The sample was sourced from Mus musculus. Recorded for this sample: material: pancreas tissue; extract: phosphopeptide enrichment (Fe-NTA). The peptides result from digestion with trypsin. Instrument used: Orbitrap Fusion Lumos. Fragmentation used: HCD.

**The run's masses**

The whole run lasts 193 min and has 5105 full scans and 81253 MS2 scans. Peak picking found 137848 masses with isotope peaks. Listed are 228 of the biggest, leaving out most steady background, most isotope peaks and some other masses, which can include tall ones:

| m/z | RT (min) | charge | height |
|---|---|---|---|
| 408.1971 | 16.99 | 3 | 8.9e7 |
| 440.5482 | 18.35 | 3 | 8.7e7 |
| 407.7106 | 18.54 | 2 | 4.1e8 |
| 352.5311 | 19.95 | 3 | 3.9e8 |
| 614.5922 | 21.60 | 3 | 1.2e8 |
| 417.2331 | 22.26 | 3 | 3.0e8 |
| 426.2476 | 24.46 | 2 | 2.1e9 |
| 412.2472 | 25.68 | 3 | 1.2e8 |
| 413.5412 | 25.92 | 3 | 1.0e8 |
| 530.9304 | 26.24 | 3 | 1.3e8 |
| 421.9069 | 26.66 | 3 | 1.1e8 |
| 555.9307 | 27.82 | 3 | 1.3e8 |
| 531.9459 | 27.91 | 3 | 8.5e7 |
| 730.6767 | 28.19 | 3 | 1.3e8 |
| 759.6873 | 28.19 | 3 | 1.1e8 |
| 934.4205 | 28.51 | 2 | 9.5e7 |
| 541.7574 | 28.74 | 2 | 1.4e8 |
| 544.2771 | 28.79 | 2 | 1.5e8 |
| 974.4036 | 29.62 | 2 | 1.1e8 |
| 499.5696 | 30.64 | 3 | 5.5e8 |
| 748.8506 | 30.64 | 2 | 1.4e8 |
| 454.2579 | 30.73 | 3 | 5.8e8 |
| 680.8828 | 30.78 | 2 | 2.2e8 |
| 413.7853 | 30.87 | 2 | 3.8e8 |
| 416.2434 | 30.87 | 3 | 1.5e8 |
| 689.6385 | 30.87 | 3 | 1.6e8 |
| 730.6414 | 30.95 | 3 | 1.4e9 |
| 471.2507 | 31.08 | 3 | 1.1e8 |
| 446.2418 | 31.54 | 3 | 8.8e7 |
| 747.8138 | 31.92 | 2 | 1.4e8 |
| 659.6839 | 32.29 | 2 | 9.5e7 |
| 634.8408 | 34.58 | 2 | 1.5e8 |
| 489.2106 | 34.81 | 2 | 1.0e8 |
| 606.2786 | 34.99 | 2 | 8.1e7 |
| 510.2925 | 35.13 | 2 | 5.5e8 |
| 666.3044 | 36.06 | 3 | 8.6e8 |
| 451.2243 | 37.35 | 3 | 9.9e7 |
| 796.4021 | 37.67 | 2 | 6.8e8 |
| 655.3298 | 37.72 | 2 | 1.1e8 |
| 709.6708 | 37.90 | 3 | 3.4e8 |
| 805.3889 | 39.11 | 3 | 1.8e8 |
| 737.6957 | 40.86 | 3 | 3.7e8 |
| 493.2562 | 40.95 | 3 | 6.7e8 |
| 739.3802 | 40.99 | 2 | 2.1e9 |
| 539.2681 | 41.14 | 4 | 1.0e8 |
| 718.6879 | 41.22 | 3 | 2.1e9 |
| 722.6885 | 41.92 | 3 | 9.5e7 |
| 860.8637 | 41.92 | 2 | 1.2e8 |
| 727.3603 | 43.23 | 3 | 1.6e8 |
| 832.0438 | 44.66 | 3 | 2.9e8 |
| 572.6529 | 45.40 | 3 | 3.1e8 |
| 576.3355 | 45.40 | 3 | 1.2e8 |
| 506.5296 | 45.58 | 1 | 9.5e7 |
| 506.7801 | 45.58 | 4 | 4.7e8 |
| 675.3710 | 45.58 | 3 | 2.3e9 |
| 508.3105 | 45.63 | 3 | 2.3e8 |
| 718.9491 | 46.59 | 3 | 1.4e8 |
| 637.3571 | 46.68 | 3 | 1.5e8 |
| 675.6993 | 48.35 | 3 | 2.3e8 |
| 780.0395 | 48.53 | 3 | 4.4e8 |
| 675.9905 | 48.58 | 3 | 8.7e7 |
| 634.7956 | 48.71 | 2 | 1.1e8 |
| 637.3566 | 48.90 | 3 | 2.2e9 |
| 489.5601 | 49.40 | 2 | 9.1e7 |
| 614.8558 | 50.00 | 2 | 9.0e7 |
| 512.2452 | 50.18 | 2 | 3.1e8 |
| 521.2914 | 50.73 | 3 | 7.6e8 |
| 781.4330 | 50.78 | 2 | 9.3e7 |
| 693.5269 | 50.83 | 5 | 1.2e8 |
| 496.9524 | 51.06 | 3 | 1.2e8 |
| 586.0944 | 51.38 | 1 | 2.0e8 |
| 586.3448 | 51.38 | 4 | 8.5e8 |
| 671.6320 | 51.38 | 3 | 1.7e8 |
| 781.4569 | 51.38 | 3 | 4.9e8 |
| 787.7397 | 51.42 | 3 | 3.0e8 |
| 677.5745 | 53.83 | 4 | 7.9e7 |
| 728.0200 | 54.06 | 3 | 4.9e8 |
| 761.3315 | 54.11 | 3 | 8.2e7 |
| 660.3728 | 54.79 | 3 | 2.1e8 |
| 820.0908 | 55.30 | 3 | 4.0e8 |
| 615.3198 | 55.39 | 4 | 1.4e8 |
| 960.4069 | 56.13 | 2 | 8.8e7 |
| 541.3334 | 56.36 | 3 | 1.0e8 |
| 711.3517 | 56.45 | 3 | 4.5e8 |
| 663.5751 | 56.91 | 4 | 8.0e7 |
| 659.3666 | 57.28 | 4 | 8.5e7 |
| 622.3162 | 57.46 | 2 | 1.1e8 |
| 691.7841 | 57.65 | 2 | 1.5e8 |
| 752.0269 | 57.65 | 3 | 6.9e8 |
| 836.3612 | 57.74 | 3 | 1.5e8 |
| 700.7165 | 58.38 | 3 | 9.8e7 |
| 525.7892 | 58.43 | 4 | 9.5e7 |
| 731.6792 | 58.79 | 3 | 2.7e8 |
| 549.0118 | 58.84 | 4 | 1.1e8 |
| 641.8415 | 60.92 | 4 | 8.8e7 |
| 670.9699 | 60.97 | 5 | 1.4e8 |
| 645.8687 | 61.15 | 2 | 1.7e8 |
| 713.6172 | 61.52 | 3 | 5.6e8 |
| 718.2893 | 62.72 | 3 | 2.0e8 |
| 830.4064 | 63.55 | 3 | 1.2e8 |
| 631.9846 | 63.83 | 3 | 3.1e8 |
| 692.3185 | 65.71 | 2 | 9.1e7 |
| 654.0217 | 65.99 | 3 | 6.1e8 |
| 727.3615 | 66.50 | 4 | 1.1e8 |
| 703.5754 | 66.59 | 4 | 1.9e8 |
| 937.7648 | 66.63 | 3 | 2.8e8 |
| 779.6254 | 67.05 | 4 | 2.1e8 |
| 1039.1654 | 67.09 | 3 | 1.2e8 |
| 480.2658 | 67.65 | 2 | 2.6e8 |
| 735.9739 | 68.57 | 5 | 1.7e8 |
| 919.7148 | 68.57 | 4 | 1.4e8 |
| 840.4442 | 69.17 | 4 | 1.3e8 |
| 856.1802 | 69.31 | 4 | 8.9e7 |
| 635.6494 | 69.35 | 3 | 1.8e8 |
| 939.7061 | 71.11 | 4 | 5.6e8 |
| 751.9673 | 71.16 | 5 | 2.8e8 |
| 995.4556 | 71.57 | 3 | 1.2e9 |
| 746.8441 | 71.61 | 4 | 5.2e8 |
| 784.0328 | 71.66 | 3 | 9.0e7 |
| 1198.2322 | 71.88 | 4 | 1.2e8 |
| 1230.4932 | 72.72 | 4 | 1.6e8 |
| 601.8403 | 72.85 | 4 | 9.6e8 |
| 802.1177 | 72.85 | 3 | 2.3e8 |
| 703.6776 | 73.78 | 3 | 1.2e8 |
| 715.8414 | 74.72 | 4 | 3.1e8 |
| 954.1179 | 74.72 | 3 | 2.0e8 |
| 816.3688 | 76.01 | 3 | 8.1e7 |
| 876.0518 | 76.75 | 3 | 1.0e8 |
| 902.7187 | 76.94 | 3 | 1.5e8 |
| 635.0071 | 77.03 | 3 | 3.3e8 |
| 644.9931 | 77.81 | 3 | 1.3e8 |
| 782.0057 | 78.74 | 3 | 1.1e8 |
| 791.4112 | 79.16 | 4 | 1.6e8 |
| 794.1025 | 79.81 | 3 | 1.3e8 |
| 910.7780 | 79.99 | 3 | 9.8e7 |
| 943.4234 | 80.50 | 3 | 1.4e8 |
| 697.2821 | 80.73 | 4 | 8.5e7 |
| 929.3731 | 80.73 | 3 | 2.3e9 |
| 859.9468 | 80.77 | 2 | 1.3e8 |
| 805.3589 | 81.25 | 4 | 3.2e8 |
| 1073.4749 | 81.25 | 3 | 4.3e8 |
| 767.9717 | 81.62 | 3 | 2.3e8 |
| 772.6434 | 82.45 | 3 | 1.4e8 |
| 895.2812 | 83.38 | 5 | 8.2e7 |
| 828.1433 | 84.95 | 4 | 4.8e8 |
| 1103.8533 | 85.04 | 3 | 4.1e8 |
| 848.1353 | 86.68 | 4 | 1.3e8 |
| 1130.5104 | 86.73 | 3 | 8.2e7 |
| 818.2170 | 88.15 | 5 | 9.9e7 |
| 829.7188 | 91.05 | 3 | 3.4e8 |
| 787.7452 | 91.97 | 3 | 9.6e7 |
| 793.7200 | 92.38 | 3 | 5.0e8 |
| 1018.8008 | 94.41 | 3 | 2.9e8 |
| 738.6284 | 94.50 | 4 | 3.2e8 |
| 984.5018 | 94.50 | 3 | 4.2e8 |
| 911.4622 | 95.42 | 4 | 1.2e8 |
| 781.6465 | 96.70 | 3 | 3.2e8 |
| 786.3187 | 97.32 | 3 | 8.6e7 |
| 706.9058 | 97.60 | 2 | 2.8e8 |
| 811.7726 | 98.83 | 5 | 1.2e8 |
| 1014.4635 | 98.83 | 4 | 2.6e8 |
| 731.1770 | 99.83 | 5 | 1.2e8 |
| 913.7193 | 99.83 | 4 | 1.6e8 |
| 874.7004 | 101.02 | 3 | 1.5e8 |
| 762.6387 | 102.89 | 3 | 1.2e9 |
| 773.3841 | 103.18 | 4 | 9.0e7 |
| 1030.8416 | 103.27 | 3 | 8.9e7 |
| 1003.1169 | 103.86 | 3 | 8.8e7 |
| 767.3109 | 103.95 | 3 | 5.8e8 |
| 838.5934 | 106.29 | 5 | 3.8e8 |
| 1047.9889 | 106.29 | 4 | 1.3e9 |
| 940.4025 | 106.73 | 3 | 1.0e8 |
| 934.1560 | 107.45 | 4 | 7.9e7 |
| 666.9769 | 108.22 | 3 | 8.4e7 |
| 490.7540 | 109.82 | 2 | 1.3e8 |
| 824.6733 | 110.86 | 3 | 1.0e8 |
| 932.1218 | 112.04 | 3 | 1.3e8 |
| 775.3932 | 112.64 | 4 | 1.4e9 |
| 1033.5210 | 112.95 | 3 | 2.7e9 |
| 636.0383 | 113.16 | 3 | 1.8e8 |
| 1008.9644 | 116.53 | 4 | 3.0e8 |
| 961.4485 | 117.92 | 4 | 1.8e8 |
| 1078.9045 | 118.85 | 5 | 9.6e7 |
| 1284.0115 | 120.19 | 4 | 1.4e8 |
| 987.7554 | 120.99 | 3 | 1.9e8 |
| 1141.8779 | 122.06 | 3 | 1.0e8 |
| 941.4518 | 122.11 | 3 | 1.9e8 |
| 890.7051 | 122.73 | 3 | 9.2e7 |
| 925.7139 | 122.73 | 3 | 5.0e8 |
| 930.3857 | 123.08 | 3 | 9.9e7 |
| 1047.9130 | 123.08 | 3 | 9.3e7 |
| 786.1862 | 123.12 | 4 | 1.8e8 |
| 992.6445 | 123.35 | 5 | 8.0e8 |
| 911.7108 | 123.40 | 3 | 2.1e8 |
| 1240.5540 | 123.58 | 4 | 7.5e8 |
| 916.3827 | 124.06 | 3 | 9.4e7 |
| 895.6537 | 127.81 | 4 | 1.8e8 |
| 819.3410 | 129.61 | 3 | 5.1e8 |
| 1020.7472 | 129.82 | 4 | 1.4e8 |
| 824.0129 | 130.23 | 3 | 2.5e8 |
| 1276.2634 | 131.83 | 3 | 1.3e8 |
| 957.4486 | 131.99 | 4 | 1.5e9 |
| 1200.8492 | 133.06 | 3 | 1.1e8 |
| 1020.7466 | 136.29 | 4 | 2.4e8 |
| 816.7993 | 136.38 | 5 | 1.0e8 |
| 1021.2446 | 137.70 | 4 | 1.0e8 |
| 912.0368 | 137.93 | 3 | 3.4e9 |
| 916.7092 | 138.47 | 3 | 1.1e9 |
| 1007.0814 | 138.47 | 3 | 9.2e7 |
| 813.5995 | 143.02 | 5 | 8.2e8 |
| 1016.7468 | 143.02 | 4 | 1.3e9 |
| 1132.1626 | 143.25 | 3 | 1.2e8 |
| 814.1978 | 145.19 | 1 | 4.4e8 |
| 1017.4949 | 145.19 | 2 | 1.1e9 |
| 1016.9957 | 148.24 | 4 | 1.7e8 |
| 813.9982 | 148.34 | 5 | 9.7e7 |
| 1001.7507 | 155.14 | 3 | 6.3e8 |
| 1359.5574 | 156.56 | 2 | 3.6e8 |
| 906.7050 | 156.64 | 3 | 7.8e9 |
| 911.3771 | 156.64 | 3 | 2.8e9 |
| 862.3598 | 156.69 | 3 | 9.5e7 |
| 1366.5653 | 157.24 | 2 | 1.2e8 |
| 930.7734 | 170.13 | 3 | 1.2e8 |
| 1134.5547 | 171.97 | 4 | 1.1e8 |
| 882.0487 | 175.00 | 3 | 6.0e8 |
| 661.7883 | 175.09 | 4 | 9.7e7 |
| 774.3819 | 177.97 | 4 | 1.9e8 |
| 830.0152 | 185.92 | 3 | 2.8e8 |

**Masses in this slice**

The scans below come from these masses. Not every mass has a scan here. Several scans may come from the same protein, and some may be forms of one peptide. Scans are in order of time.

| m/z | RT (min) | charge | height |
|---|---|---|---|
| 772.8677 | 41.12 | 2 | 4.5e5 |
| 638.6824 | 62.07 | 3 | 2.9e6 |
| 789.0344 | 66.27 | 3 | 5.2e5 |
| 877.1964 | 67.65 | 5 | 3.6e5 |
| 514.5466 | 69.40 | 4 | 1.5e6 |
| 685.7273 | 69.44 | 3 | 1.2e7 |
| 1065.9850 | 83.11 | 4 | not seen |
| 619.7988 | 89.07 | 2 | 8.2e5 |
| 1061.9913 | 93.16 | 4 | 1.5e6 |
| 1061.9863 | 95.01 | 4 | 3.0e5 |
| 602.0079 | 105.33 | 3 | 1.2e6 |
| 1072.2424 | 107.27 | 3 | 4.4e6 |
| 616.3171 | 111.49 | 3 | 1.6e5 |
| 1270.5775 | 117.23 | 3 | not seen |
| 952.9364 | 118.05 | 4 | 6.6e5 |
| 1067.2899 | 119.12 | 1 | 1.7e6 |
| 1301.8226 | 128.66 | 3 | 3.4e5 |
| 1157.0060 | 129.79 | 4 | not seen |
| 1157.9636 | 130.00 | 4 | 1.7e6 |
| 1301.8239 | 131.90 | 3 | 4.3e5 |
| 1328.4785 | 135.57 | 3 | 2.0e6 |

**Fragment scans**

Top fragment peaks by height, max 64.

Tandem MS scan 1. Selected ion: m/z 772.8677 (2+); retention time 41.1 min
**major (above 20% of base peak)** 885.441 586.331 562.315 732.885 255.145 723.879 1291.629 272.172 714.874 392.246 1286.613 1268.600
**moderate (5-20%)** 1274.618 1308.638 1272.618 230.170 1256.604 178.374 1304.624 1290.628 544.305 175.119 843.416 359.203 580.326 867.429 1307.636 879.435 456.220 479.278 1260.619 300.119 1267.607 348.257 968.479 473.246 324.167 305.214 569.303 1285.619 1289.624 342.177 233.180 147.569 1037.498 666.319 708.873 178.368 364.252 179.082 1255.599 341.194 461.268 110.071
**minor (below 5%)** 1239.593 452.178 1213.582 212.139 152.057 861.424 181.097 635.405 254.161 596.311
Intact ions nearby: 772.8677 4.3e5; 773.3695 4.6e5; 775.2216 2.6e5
Best match: (+304.21)-SST(+79.97)PSDINSPR
Probability correct: 0.90
Next best: (+304.21)-SSTPS(+79.97)DINSPR (confidence 0.05)
Positional isomers that this scan does not fully resolve.
Source protein: Kazrin (Kazn, Q69ZS8)
Assigned peaks, assuming the first: {"y1": 175.119, "y2-H2O": 254.161, "y2-NH3": 255.145, "y2": 272.172, "int(PSD)": 300.119, "intact tag": 305.214, "y3-H2O": 341.194, "y3-NH3": 342.177, "y3": 359.203, "a1": 364.252, "b1": 392.246, "y4-NH3": 456.220, "b2-H2O": 461.268, "y4": 473.246, "b2": 479.278, "b3-H3PO4": 562.315, "y5-NH3": 569.303, "y5": 586.331, "precursor-H3PO4^2+": 723.879, "b6-H3PO4": 861.424, "y8-H2O": 867.429, "y8": 885.441, "y9-H3PO4": 968.479}

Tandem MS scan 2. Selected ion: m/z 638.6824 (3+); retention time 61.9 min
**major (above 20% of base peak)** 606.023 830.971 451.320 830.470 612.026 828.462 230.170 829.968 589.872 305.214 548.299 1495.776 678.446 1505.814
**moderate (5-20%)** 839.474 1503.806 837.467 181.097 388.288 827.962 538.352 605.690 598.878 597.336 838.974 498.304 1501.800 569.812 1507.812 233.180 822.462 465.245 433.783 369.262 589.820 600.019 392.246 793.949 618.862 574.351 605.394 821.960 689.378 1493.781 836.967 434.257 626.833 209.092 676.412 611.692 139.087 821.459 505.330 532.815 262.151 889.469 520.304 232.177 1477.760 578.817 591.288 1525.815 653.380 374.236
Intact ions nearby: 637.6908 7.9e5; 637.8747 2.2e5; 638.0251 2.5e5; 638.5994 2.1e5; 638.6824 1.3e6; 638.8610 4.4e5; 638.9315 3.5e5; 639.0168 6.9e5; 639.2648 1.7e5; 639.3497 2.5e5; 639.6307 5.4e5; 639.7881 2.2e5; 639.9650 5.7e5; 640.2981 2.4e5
Best match: (+304.21)-C(+57.02)GS(+79.97)K(+304.21)DNIK(+304.21)
Probability correct: 0.99
Source protein: Microtubule-associated protein 4 (Map4, P27546) (or a close relative)
Assigned peaks: {"intact tag": 305.214, "y1": 451.320, "b1": 465.245, "b5-H3PO4^2+": 569.812, "b3-H3PO4": 591.288, "precursor-H3PO4^3+": 606.023, "b6-H3PO4^2+": 626.833, "y7-H3PO4^2+": 676.412, "y3": 678.446}

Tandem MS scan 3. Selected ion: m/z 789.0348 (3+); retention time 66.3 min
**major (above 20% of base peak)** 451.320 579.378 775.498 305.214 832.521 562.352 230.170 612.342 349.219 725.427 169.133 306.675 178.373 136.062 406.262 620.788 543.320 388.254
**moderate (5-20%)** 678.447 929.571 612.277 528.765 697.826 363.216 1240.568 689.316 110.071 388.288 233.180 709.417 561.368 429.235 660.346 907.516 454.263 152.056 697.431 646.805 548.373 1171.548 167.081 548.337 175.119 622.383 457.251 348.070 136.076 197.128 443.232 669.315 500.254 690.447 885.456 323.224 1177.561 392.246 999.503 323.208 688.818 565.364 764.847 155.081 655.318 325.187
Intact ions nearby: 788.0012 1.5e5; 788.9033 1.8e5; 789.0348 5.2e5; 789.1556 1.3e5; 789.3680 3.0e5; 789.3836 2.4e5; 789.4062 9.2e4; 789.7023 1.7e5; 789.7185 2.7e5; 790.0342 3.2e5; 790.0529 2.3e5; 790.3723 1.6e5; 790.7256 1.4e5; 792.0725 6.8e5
Best match: (+304.21)-THS(+79.97)LC(+57.02)NGDS(+79.97)PGPVQK(+304.21)
Probability correct: 0.99
Source protein: Kazrin (Kazn, Q69ZS8)
Assigned peaks: {"imm. H": 110.071, "int(PG)": 155.081, "int(PV-CO)": 169.133, "int(PV)": 197.128, "intact tag": 305.214, "b3-H3PO4^2+": 306.675, "int(PVQ)": 325.187, "b4-H3PO4^2+": 363.216, "y4^2+": 388.254, "b1": 406.262, "b5-H3PO4^2+": 443.232, "y1": 451.320, "b6-H3PO4^2+": 500.254, "b7-H3PO4^2+": 528.765, "b2": 543.320, "y2-H2O": 561.368, "y2-NH3": 562.352, "y2": 579.378, "b3-H3PO4": 612.342, "y3": 678.447, "b4-H3PO4": 725.427, "y4": 775.498, "y5": 832.521, "b5-H3PO4": 885.456, "y6": 929.571, "b6-H3PO4": 999.503, "b8-H3PO4": 1171.548}

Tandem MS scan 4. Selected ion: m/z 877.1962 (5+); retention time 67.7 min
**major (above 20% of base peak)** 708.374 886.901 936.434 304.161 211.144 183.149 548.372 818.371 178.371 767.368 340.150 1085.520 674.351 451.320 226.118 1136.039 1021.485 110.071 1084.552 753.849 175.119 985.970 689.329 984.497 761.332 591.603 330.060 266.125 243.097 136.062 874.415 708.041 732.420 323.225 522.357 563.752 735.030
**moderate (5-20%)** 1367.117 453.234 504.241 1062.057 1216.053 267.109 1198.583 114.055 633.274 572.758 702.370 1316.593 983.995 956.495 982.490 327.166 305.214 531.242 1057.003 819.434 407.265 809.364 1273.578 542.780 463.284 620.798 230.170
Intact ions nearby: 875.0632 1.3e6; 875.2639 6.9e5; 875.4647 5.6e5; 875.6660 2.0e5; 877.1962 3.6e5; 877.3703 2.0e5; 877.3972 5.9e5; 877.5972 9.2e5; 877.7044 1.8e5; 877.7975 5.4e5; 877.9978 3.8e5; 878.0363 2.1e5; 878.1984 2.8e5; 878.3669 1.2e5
Best match: (+42.01)-AEPLLTEHQHQPQTSNC(+57.02)TGAAVVHEEHTSERPPS(+79.97)AEER
Probability correct: 0.90
Source protein: Protein HEXIM1 (Hexim1, Q8R409)
Assigned peaks: {"imm. H": 110.071, "b1": 114.055, "y1": 175.119, "int(PL-CO)": 183.149, "int(PL)": 211.144, "int(QP)": 226.118, "b2": 243.097, "int(HQ)": 266.125, "int(EH)": 267.109, "y2": 304.161, "int(PQT)": 327.166, "b3": 340.150, "b4": 453.234, "y4": 504.241, "int(HQHQ)": 531.242, "y11-H3PO4^2+": 620.798, "y12-H3PO4^2+": 689.329, "y13-H3PO4^2+": 753.849, "y7-H3PO4": 767.368, "y35^5+": 809.364, "y14-H3PO4^2+": 818.371, "y15-H3PO4^2+": 886.901, "y16-H3PO4^2+": 936.434, "y17-H3PO4^2+": 985.970, "y18-H3PO4^2+": 1021.485, "y19-H3PO4^2+": 1057.003, "y20-H3PO4^2+": 1085.520, "y21-H3PO4^2+": 1136.039, "b10": 1198.583, "y22-H3PO4^2+": 1216.053, "y25-H3PO4^2+": 1367.117}

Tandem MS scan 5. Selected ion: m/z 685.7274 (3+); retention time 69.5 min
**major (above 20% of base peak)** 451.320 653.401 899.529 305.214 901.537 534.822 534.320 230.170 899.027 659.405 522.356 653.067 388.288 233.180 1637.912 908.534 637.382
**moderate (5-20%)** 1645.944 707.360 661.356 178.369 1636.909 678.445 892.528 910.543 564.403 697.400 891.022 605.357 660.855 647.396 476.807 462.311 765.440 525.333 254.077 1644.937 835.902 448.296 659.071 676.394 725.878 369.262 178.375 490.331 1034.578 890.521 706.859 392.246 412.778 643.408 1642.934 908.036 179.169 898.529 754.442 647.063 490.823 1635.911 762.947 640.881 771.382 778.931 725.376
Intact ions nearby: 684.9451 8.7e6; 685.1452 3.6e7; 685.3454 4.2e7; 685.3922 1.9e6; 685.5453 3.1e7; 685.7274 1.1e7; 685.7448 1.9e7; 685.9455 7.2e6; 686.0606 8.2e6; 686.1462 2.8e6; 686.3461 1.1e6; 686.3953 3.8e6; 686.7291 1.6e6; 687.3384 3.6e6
Best match: (+304.21)-SK(+304.21)VGS(+79.97)TENIK(+304.21)
Probability correct: 0.98
Source protein: Microtubule-associated protein 4 (Map4, P27546)
Assigned peaks: {"intact tag": 305.214, "b1": 392.246, "b2^2+": 412.778, "y1": 451.320, "b3^2+": 462.311, "b4^2+": 490.823, "b5-H3PO4^2+": 525.333, "y2": 564.403, "precursor-H3PO4^3+": 653.067, "precursor-H3PO4^3+ isotope": 653.401, "y3": 678.445, "b8-H3PO4^2+": 697.400, "y5-H2O": 890.521, "y5": 908.534, "y7-H3PO4": 1034.578}

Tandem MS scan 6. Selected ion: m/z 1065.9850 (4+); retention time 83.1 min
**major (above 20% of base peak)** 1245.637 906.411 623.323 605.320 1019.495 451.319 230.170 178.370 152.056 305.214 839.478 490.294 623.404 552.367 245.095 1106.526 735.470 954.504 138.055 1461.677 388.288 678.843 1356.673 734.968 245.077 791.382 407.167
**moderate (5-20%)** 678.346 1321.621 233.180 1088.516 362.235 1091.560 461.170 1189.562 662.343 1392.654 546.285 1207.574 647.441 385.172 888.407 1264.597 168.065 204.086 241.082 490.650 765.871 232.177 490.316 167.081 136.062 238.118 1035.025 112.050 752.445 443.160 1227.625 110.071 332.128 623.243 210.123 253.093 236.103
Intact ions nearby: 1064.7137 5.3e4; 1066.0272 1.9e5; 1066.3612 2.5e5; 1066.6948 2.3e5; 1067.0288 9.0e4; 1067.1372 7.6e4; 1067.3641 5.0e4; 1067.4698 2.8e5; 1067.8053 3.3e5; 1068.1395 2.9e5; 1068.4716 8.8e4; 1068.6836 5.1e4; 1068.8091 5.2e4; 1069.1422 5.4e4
Best match: (+304.21)-GQNGEDLSTGGAS(+79.97)PSAEGEPM(+15.99)SESLVQPGHDSEATK(+304.21)
Probability correct: 0.30
Next best: (+304.21)-GQNGEDLSTGGASPS(+79.97)AEGEPM(+15.99)SESLVQPGHDSEATK(+304.21) (confidence 0.20); (+304.21)-GQNGEDLSTGGASPSAEGEPM(+15.99)SES(+79.97)LVQPGHDSEATK(+304.21) (confidence 0.15); (+304.21)-GQNGEDLSTGGASPSAEGEPM(+15.99)S(+79.97)ESLVQPGHDSEATK(+304.21) (confidence 0.15)
Positional isomers that this scan does not fully resolve.
Source protein: Protein HEXIM1 (Hexim1, Q8R409), if the peptide is right
Assigned peaks, assuming the first: {"imm. H": 110.071, "intact tag": 305.214, "int(PM(+15.99)S)": 332.128, "b1": 362.235, "int(PSAE)": 385.172, "int(PGHD)": 407.167, "y1": 451.319, "int(EPM(+15.99)S)": 461.170, "b2": 490.294, "y7^2+": 546.285, "y2": 552.367, "int(PGHDSE)": 623.243, "y9^2+": 623.323, "y3": 623.404, "y10-H2O^2+": 678.346, "y10-NH3^2+": 678.843, "y4": 752.445, "y5": 839.478, "b6-NH3": 888.407, "y6": 954.504, "b8-NH3": 1088.516, "y7": 1091.560, "b9-NH3": 1189.562, "y9-H2O": 1227.625, "y9": 1245.637, "y10-NH3": 1356.673}

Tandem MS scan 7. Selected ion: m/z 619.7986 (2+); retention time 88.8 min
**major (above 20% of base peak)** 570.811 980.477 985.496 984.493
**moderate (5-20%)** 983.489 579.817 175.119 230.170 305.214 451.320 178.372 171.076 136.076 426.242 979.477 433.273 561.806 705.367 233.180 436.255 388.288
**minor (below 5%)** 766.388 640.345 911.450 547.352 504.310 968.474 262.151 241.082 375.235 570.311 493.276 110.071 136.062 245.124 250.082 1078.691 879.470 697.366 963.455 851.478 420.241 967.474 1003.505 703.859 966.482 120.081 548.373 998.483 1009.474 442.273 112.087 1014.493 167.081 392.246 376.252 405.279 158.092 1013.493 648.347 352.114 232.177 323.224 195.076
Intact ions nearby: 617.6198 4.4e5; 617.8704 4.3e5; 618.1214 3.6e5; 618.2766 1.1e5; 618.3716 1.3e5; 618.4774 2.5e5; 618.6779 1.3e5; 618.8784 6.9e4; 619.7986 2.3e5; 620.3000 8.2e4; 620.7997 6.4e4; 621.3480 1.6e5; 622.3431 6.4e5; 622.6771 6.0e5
Best match: (+304.21)-MGFGS(+79.97)ISR
Probability correct: 0.99
Source protein: Kazrin (Kazn, Q69ZS8)
Assigned peaks: {"imm. R-NH3": 112.087, "imm. F": 120.081, "y1-NH3": 158.092, "y1": 175.119, "y2-NH3": 245.124, "y2": 262.151, "intact tag": 305.214, "y3": 375.235, "b1": 436.255, "b2": 493.276, "precursor-H3PO4^2+": 570.811, "b3": 640.345, "y6-H3PO4": 648.347, "b4": 697.366, "y7-H3PO4": 705.367, "b5-H3PO4": 766.388, "b6-H3PO4": 879.470}

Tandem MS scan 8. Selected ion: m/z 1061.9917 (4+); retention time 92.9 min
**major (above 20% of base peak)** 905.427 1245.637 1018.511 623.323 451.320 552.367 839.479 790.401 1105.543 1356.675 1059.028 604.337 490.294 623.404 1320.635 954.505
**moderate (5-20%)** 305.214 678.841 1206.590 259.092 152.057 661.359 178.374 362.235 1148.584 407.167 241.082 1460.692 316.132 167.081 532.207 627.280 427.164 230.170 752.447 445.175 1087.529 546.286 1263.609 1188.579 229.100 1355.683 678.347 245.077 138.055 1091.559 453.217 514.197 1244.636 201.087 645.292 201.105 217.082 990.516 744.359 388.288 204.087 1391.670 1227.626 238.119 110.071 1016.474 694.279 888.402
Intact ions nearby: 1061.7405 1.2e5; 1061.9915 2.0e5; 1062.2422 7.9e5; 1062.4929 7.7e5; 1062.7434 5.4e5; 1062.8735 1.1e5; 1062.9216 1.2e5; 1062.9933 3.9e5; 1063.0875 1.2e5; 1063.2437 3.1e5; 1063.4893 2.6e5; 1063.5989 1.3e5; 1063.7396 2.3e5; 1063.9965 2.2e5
Best match: (+304.21)-GQNGEDLSTGGAS(+79.97)PSAEGEPMSESLVQPGHDSEATK(+304.21)
Probability correct: 0.85
Next best: (+304.21)-GQNGEDLSTGGASPS(+79.97)AEGEPMSESLVQPGHDSEATK(+304.21) (confidence 0.10)
Positional isomers that this scan does not fully resolve.
Source protein: Protein HEXIM1 (Hexim1, Q8R409)
Assigned peaks, assuming the first: {"imm. H": 110.071, "int(AE)": 201.087, "int(PM-CO)": 201.105, "int(SE)": 217.082, "int(PM)": 229.100, "int(ED)": 245.077, "intact tag": 305.214, "int(PMS)": 316.132, "b1": 362.235, "int(PGHD)": 407.167, "int(EPMS)": 445.175, "y1": 451.320, "b2": 490.294, "int(PMSES)": 532.207, "y7^2+": 546.286, "y2": 552.367, "b3": 604.337, "y9^2+": 623.323, "y3": 623.404, "int(PMSESL)": 645.292, "b4": 661.359, "y10-H2O^2+": 678.347, "y10-NH3^2+": 678.841, "y4": 752.447, "b5": 790.401, "y5": 839.479, "b6-NH3": 888.402, "b6": 905.427, "y6": 954.505, "a7": 990.516, "b7": 1018.511, "y17^2+": 1059.028, "b8-H2O": 1087.529, "y7": 1091.559, "b8": 1105.543, "y8": 1148.584, "b9-H2O": 1188.579, "b9": 1206.590, "y9-H2O": 1227.626, "y9": 1245.637, "b10": 1263.609, "b11": 1320.635, "y10-H2O": 1355.683, "y10-NH3": 1356.675, "b12": 1391.670, "b13-H3PO4": 1460.692}

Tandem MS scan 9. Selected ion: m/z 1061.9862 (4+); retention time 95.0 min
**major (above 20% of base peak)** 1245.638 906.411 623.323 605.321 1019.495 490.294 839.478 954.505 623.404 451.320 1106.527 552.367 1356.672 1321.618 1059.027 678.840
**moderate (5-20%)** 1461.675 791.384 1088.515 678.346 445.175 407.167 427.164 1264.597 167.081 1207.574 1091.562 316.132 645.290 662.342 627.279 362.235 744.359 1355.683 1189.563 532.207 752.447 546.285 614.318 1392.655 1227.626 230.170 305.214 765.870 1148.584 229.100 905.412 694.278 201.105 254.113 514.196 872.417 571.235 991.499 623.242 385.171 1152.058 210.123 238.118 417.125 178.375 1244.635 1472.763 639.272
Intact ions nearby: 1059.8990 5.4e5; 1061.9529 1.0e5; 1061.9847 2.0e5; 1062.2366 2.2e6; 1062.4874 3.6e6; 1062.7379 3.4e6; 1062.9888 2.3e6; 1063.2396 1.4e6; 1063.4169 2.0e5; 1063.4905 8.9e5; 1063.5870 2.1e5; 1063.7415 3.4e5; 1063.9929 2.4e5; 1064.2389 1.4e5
Best match: (+304.21)-GQNGEDLSTGGAS(+79.97)PSAEGEPMSESLVQPGHDSEATK(+304.21)
Probability correct: 0.45
Next best: (+304.21)-GQNGEDLSTGGASPS(+79.97)AEGEPMSESLVQPGHDSEATK(+304.21) (confidence 0.30); (+304.21)-GQNGEDLS(+79.97)TGGASPSAEGEPMSESLVQPGHDSEATK(+304.21) (confidence 0.10)
Positional isomers that this scan does not fully resolve.
Source protein: Protein HEXIM1 (Hexim1, Q8R409)
Assigned peaks, assuming the first: {"int(PM-CO)": 201.105, "int(PM)": 229.100, "intact tag": 305.214, "int(PMS)": 316.132, "b1": 362.235, "int(PSAE)": 385.171, "int(PGHD)": 407.167, "int(EPMS)": 445.175, "y1": 451.320, "b2": 490.294, "int(PMSES)": 532.207, "y7^2+": 546.285, "y2": 552.367, "int(PSAEGE)": 571.235, "y9-H2O^2+": 614.318, "int(PGHDSE)": 623.242, "y9^2+": 623.323, "y3": 623.404, "int(PMSESL)": 645.290, "y10-H2O^2+": 678.346, "y10-NH3^2+": 678.840, "y4": 752.447, "y5": 839.478, "y6": 954.505, "y17^2+": 1059.027, "b8-NH3": 1088.515, "y7": 1091.562, "y8": 1148.584, "y19^2+": 1152.058, "b9-NH3": 1189.563, "y20-H2O^2+": 1207.574, "y9-H2O": 1227.626, "y9": 1245.638, "y10-H2O": 1355.683, "y10-NH3": 1356.672, "y11": 1472.763}

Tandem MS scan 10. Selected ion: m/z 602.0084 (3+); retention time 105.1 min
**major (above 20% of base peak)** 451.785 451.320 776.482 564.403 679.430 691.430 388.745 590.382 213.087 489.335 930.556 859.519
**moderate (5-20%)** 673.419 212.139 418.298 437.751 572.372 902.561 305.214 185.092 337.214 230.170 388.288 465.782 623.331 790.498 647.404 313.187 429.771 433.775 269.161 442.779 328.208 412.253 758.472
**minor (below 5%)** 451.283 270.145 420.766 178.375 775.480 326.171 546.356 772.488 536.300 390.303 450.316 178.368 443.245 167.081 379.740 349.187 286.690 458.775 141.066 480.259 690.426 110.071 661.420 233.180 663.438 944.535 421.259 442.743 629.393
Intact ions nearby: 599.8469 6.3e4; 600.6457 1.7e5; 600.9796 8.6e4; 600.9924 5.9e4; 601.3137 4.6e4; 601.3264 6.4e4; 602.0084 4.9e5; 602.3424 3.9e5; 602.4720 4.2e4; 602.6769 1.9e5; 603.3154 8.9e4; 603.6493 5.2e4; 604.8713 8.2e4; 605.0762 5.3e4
Best match: (+304.21)-LATTVS(+79.97)APDLK(+304.21)
Probability correct: 0.99
Source protein: Microtubule-associated protein 4 (Map4, P27546)
Assigned peaks: {"int(PD-CO)": 185.092, "int(PD)": 213.087, "intact tag": 305.214, "int(PDL)": 326.171, "y4-H2O^2+": 379.740, "y4^2+": 388.745, "a1": 390.303, "b1": 418.298, "y1": 451.320, "y6-H3PO4^2+": 458.775, "b2": 489.335, "y2": 564.403, "b3-H2O": 572.372, "b3": 590.382, "y3-H2O": 661.420, "a4": 663.438, "b4-H2O": 673.419, "y3": 679.430, "b4": 691.430, "y4-H2O": 758.472, "b5-H2O": 772.488, "y4": 776.482, "b5": 790.498, "b6-H3PO4": 859.519, "b7-H3PO4": 930.556}

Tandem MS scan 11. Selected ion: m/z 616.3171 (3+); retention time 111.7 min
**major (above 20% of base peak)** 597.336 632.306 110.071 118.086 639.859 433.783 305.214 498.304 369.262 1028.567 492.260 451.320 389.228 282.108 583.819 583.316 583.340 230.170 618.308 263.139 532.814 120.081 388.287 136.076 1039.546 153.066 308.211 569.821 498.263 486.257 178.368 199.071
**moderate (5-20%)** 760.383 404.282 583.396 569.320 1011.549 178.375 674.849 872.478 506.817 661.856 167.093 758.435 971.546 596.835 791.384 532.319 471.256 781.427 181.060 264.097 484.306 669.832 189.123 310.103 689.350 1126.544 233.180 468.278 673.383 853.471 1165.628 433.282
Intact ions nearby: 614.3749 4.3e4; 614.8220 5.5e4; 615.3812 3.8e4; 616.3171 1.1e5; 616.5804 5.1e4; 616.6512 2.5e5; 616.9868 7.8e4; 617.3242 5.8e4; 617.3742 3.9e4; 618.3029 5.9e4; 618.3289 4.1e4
Best match: (+304.21)-VGS(+79.97)LDNVGHLPAGGAV
Probability correct: 0.99
Source protein: Microtubule-associated protein 4 (Map4, P27546)
Assigned peaks: {"imm. H": 110.071, "y1": 118.086, "y2": 189.123, "intact tag": 305.214, "b1": 404.282, "y6": 471.256, "b9-H3PO4^2+": 583.316, "b9-H3PO4^2+ isotope": 583.819, "b9^2+": 632.306, "b10-H3PO4^2+": 639.859, "b5-H3PO4": 758.435, "b6-H3PO4": 872.478, "b7-H3PO4": 971.546, "b8-H3PO4": 1028.567, "b8": 1126.544, "b9-H3PO4": 1165.628}

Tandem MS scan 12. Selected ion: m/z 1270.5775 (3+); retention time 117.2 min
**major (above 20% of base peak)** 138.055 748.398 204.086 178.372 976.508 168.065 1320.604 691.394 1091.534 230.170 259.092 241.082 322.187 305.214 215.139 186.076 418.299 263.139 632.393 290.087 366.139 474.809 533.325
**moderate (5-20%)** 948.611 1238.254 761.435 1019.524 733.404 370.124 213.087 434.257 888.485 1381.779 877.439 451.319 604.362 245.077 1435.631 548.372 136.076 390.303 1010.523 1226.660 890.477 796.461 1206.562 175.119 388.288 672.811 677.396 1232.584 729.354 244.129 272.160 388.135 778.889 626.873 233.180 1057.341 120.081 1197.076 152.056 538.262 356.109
Best match: (+304.21)-LGEESK(+304.21)EPPS(+79.97)DEDEEDNDDIEPISEFR via the M+1 peak
Probability correct: 0.90
Source protein: Methylosome subunit pICln (Clns1a, Q61189)
Assigned peaks: {"imm. F": 120.081, "y1": 175.119, "intact tag": 305.214, "y2": 322.187, "a1": 390.303, "b1": 418.299, "y4": 538.262, "b3": 604.362, "b6^2+": 626.873, "b7^2+": 691.394, "b4": 733.404, "y6": 748.398, "y7": 877.439, "b7": 1381.779}

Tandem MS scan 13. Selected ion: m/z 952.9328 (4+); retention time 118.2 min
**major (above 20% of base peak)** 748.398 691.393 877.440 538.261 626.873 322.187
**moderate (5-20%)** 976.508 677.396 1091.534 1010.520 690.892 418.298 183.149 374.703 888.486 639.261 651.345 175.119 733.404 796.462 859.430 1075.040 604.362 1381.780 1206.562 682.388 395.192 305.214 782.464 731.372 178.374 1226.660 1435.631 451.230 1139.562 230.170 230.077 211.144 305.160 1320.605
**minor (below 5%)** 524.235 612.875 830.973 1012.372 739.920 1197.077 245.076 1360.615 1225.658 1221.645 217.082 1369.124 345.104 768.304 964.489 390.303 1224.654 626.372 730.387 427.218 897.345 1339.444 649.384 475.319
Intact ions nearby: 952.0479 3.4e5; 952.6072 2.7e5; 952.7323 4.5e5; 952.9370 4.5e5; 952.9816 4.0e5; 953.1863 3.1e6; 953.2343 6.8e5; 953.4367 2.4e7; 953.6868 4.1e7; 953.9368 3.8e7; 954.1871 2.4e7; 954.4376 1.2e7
Best match: (+304.21)-LGEESK(+304.21)EPPS(+79.97)DEDEEDNDDIEPISEFR
Probability correct: 0.99
Source protein: Methylosome subunit pICln (Clns1a, Q61189)
Assigned peaks: {"y1": 175.119, "int(PI-CO)": 183.149, "int(PI)": 211.144, "int(ES)": 217.082, "int(DN)": 230.077, "int(DE)": 245.076, "y2-NH3": 305.160, "intact tag": 305.214, "y2": 322.187, "int(DND)": 345.104, "y6^2+": 374.703, "a1": 390.303, "b1": 418.298, "int(EPIS)": 427.218, "y3": 451.230, "b2": 475.319, "y4": 538.261, "b3": 604.362, "b6^2+": 626.873, "int(ESK(+304.21))": 649.384, "y5": 651.345, "b7-H2O^2+": 682.388, "b7^2+": 691.393, "y6-H2O": 730.387, "y6-NH3": 731.372, "b4": 733.404, "b8^2+": 739.920, "y6": 748.398, "y7-H2O": 859.430, "y7": 877.440, "b7": 1381.780}

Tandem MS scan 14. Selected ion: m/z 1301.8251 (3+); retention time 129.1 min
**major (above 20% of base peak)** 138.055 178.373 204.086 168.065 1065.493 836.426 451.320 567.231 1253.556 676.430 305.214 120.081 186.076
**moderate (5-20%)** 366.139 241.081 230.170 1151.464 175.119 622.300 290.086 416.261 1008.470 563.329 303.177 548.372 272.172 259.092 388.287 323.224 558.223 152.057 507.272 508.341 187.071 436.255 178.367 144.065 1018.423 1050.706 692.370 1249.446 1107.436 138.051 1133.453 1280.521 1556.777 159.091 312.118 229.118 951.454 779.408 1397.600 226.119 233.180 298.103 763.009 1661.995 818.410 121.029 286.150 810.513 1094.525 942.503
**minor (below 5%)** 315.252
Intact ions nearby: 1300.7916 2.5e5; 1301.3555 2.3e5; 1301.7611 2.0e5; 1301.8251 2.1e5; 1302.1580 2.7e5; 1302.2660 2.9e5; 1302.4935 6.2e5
Best match: (+304.21)-SDDTS(+79.97)DEDFVEEAGEEDGGS(+79.97)DGMGGDGSEFLQR
Probability correct: 0.60
Next best: (+304.21)-SDDT(+79.97)SDEDFVEEAGEEDGGS(+79.97)DGMGGDGSEFLQR (confidence 0.30)
Positional isomers that this scan does not fully resolve.
Source protein: Protein HEXIM1 (Hexim1, Q8R409)
Assigned peaks, assuming the first: {"imm. F": 120.081, "y1": 175.119, "y2-NH3": 286.150, "y2": 303.177, "intact tag": 305.214, "y3": 416.261, "b2": 507.272, "y4": 563.329, "b3": 622.300, "y5": 692.370, "y6": 779.408, "y7-H2O": 818.410, "y7": 836.426, "y8": 951.454, "y9": 1008.470, "y10": 1065.493, "b8-H3PO4": 1151.464, "b8": 1249.446, "y12": 1253.556, "b10-H3PO4": 1397.600}

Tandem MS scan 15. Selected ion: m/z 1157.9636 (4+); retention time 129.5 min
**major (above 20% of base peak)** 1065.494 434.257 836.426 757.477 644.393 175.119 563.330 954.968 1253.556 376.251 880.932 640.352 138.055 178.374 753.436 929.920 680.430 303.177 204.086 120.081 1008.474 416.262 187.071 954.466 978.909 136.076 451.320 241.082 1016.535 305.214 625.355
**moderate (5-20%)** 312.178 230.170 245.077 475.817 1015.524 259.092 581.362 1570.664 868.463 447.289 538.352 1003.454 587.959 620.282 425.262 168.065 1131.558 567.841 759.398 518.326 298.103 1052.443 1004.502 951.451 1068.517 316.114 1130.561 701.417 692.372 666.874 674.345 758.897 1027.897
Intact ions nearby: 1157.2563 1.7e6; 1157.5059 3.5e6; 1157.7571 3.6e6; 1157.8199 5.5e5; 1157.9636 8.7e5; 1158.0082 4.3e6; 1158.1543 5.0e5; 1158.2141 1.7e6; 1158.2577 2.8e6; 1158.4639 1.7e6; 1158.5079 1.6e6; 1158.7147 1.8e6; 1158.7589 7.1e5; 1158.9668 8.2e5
Best match: (+304.21)-AAAK(+304.21)S(+79.97)DDT(+79.97)S(+79.97)DEDFVEEAGEEDGGSDGMGGDGSEFLQR
Probability correct: 0.95
Source protein: Protein HEXIM1 (Hexim1, Q8R409)
Assigned peaks: {"imm. F": 120.081, "y1": 175.119, "int(GEE-H2O)": 298.103, "y2": 303.177, "intact tag": 305.214, "int(GEE)": 316.114, "b1": 376.251, "y3": 416.262, "b2": 447.289, "b4^2+": 475.817, "b3": 518.326, "y4": 563.330, "b6-H3PO4^2+": 567.841, "b7-H3PO4^2+": 625.355, "b7^2+": 674.345, "y5": 692.372, "y7": 836.426, "y8": 951.451, "b12-H3PO4^2+": 978.909, "y9": 1008.474, "b12^2+": 1027.897, "b13-H3PO4^2+": 1052.443, "y10": 1065.494, "y12": 1253.556}

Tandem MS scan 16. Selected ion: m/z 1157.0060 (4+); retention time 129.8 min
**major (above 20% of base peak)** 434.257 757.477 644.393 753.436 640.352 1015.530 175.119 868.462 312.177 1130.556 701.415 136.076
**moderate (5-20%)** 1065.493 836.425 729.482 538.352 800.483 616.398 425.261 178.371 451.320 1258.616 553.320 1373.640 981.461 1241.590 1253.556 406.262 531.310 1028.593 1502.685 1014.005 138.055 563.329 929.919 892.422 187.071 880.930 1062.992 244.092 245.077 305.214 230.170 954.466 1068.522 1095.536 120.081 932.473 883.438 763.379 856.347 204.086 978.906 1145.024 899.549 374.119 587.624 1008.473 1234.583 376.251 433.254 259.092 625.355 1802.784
Best match: (+304.21)-RAAAK(+304.21)SDDTSDEDFVEEAGEEDGGS(+79.97)DGMGGDGSEFLQR
Probability correct: 0.20
Next best: (+304.21)-RAAAK(+304.21)SDDTS(+79.97)DEDFVEEAGEEDGGSDGMGGDGSEFLQR (confidence 0.20); (+304.21)-RAAAK(+304.21)S(+79.97)DDTSDEDFVEEAGEEDGGSDGMGGDGSEFLQR (confidence 0.10); (+304.21)-RAAAK(+304.21)SDDT(+79.97)SDEDFVEEAGEEDGGSDGMGGDGSEFLQR (confidence 0.10)
Positional isomers that this scan does not fully resolve.
Source protein: Protein HEXIM1 (Hexim1, Q8R409), if the peptide is right
Assigned peaks, assuming the first: {"imm. F": 120.081, "y1": 175.119, "intact tag": 305.214, "y4": 563.329, "y7": 836.425, "y9": 1008.473, "y10": 1065.493, "y12": 1253.556}

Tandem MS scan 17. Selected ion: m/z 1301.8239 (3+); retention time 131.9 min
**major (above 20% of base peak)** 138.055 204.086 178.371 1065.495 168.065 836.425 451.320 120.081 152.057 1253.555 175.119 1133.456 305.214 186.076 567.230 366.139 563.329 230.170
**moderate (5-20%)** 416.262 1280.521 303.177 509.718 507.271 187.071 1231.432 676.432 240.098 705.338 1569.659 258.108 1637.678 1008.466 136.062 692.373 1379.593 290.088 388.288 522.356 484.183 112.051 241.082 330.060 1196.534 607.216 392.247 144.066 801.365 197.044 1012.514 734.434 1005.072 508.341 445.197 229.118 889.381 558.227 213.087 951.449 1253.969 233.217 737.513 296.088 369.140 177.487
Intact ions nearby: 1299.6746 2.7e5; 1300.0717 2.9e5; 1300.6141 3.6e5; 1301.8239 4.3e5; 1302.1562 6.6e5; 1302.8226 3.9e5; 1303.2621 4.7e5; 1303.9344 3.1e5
Compared with scan 15, the neutral mass is about 725.38 Da lighter. Shared peaks include that scan's y3, y4, y5, y7, y8, y9, y10 and y12.
Best match: (+304.21)-SDDT(+79.97)S(+79.97)DEDFVEEAGEEDGGSDGMGGDGSEFLQR
Probability correct: 0.98
Source protein: Protein HEXIM1 (Hexim1, Q8R409)
Assigned peaks: {"imm. F": 120.081, "y1": 175.119, "int(EAG-H2O)": 240.098, "int(EAG)": 258.108, "y2": 303.177, "intact tag": 305.214, "b1": 392.247, "y3": 416.262, "b2": 507.271, "y4": 563.329, "y5": 692.373, "b4-H3PO4": 705.338, "y7": 836.425, "y8": 951.449, "y9": 1008.466, "y10": 1065.495, "y11": 1196.534, "b8-H3PO4": 1231.432, "y12": 1253.555, "y16": 1569.659}

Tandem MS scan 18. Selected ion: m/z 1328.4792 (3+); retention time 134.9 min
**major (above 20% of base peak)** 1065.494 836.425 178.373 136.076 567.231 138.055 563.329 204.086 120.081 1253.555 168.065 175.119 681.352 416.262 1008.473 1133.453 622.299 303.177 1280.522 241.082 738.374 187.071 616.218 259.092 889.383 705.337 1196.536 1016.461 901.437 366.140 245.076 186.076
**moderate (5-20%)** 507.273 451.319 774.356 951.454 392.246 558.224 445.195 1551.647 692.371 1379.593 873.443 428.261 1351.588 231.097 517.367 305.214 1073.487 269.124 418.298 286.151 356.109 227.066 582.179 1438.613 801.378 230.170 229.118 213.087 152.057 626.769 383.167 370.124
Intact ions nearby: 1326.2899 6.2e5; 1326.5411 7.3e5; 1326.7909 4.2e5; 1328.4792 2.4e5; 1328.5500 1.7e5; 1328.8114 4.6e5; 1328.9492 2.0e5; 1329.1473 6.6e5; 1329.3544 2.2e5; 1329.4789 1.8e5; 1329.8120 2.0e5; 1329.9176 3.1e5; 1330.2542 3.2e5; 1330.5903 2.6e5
Compared with scan 17, this peptide measures about 79.97 Da heavier. The peaks in common include that scan's y4, y5, y7, y8, y9, y10, y11 and y12.
Best match: (+304.21)-SDDT(+79.97)S(+79.97)DEDFVEEAGEEDGGS(+79.97)DGMGGDGSEFLQR
Probability correct: 0.90
Source protein: Protein HEXIM1 (Hexim1, Q8R409)
Assigned peaks: {"imm. F": 120.081, "y1": 175.119, "y2-NH3": 286.151, "y2": 303.177, "intact tag": 305.214, "b1": 392.246, "y3": 416.262, "b2": 507.273, "y4": 563.329, "b3": 622.299, "y5": 692.371, "b4-H3PO4": 705.337, "y7": 836.425, "y8": 951.454, "y9": 1008.473, "y10": 1065.494, "y11": 1196.536, "y12": 1253.555, "y16-H3PO4": 1551.647}

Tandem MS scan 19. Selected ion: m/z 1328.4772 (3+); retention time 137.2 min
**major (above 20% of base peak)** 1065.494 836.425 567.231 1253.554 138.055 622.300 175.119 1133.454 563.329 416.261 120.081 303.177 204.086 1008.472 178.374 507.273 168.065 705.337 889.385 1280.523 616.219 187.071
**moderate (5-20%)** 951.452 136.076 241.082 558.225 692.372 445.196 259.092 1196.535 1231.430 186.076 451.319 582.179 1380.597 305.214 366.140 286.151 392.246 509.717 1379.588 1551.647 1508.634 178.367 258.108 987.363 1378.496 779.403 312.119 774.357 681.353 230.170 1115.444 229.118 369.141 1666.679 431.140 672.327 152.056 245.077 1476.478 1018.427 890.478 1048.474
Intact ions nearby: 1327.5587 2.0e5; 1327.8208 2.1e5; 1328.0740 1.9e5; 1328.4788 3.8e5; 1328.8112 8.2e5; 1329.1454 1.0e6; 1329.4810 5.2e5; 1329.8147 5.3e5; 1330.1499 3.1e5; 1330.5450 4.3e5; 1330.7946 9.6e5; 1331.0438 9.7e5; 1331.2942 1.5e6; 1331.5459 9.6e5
The same precursor as scan 18, but 2 min later. The peaks in common include scan 18's y4, y5, y7, y8, y9, y10, y11 and y12.
Best match: (+304.21)-SDDT(+79.97)S(+79.97)DEDFVEEAGEEDGGS(+79.97)DGMGGDGSEFLQR
Probability correct: 0.95
Source protein: Protein HEXIM1 (Hexim1, Q8R409)
Assigned peaks: {"imm. F": 120.081, "y1": 175.119, "int(GE)": 187.071, "int(VE)": 229.118, "int(EE-H2O)": 241.082, "int(DE)": 245.077, "int(EAG)": 258.108, "int(EE)": 259.092, "y2-NH3": 286.151, "y2": 303.177, "intact tag": 305.214, "b1": 392.246, "y3": 416.261, "int(GEED)": 431.140, "b2": 507.273, "y4": 563.329, "b3": 622.300, "y5": 692.372, "b4-H3PO4": 705.337, "y6": 779.403, "y7": 836.425, "y8": 951.452, "b6-H3PO4": 987.363, "y9": 1008.472, "y10-NH3": 1048.474, "y10": 1065.494, "y11": 1196.535, "b8-H3PO4": 1231.430, "y12": 1253.554, "b9-H3PO4": 1378.496, "b9": 1476.478, "y16-H3PO4": 1551.647, "y17-H3PO4": 1666.679}

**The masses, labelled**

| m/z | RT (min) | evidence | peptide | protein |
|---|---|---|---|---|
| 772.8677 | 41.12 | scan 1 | (+304.21)-SST(+79.97)PSDINSPR (site uncertain) | Kazn |
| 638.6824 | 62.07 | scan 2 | (+304.21)-C(+57.02)GS(+79.97)K(+304.21)DNIK(+304.21) | Map4 (or a close relative) |
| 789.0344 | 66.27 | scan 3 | (+304.21)-THS(+79.97)LC(+57.02)NGDS(+79.97)PGPVQK(+304.21) | Kazn |
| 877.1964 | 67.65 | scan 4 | (+42.01)-AEPLLTEHQHQPQTSNC(+57.02)TGAAVVHEEHTSERPPS(+79.97)AEER | Hexim1 |
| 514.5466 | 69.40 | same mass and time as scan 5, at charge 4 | (+304.21)-SK(+304.21)VGS(+79.97)TENIK(+304.21) | Map4 |
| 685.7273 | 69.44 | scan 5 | (+304.21)-SK(+304.21)VGS(+79.97)TENIK(+304.21) | Map4 |
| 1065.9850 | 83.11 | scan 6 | (+304.21)-GQNGEDLSTGGAS(+79.97)PSAEGEPM(+15.99)SESLVQPGHDSEATK(+304.21) (only a guess) | Hexim1, if the peptide is right |
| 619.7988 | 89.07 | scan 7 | (+304.21)-MGFGS(+79.97)ISR | Kazn |
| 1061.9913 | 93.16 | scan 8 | (+304.21)-GQNGEDLSTGGAS(+79.97)PSAEGEPMSESLVQPGHDSEATK(+304.21) (site uncertain) | Hexim1 |
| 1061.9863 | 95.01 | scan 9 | (+304.21)-GQNGEDLSTGGAS(+79.97)PSAEGEPMSESLVQPGHDSEATK(+304.21) (site uncertain) | Hexim1 |
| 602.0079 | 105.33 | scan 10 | (+304.21)-LATTVS(+79.97)APDLK(+304.21) | Map4 |
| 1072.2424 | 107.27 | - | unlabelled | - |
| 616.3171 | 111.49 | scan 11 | (+304.21)-VGS(+79.97)LDNVGHLPAGGAV | Map4 |
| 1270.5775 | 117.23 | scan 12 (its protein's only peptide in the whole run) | (+304.21)-LGEESK(+304.21)EPPS(+79.97)DEDEEDNDDIEPISEFR via the M+1 peak | Clns1a (rests on one peptide) |
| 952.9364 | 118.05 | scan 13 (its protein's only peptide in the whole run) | (+304.21)-LGEESK(+304.21)EPPS(+79.97)DEDEEDNDDIEPISEFR | Clns1a (rests on one peptide) |
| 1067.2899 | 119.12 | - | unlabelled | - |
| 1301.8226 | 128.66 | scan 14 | (+304.21)-SDDTS(+79.97)DEDFVEEAGEEDGGS(+79.97)DGMGGDGSEFLQR (site uncertain) | Hexim1 |
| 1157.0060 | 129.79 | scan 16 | (+304.21)-RAAAK(+304.21)SDDTSDEDFVEEAGEEDGGS(+79.97)DGMGGDGSEFLQR (only a guess) | Hexim1, if the peptide is right |
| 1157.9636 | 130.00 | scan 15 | (+304.21)-AAAK(+304.21)S(+79.97)DDT(+79.97)S(+79.97)DEDFVEEAGEEDGGSDGMGGDGSEFLQR | Hexim1 |
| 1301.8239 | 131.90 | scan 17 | (+304.21)-SDDT(+79.97)S(+79.97)DEDFVEEAGEEDGGSDGMGGDGSEFLQR | Hexim1 |
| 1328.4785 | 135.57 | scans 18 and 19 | (+304.21)-SDDT(+79.97)S(+79.97)DEDFVEEAGEEDGGS(+79.97)DGMGGDGSEFLQR | Hexim1 |

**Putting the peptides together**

- Scans 1, 3 and 7: 3 peptides of Kazrin (Kazn, Q69ZS8). These scans cover residues 335-345, 348-362 and 387-394 of its 779 residues.
- Scans 2, 5, 10 and 11: 4 peptides of Microtubule-associated protein 4 (Map4, P27546). These scans cover residues 896-906, 910-919, 981-988 and 1044-1059 of its 1125 residues. 1 of the peptides could also come from a close relative.
- Scans 4, 8, 9, 14, 15, 17, 18 and 19: 4 peptides of Protein HEXIM1 (Hexim1, Q8R409). These scans cover residues 2-39, 91-126 and 226-262 of its 356 residues. Scans 6 and 16 may belong here too.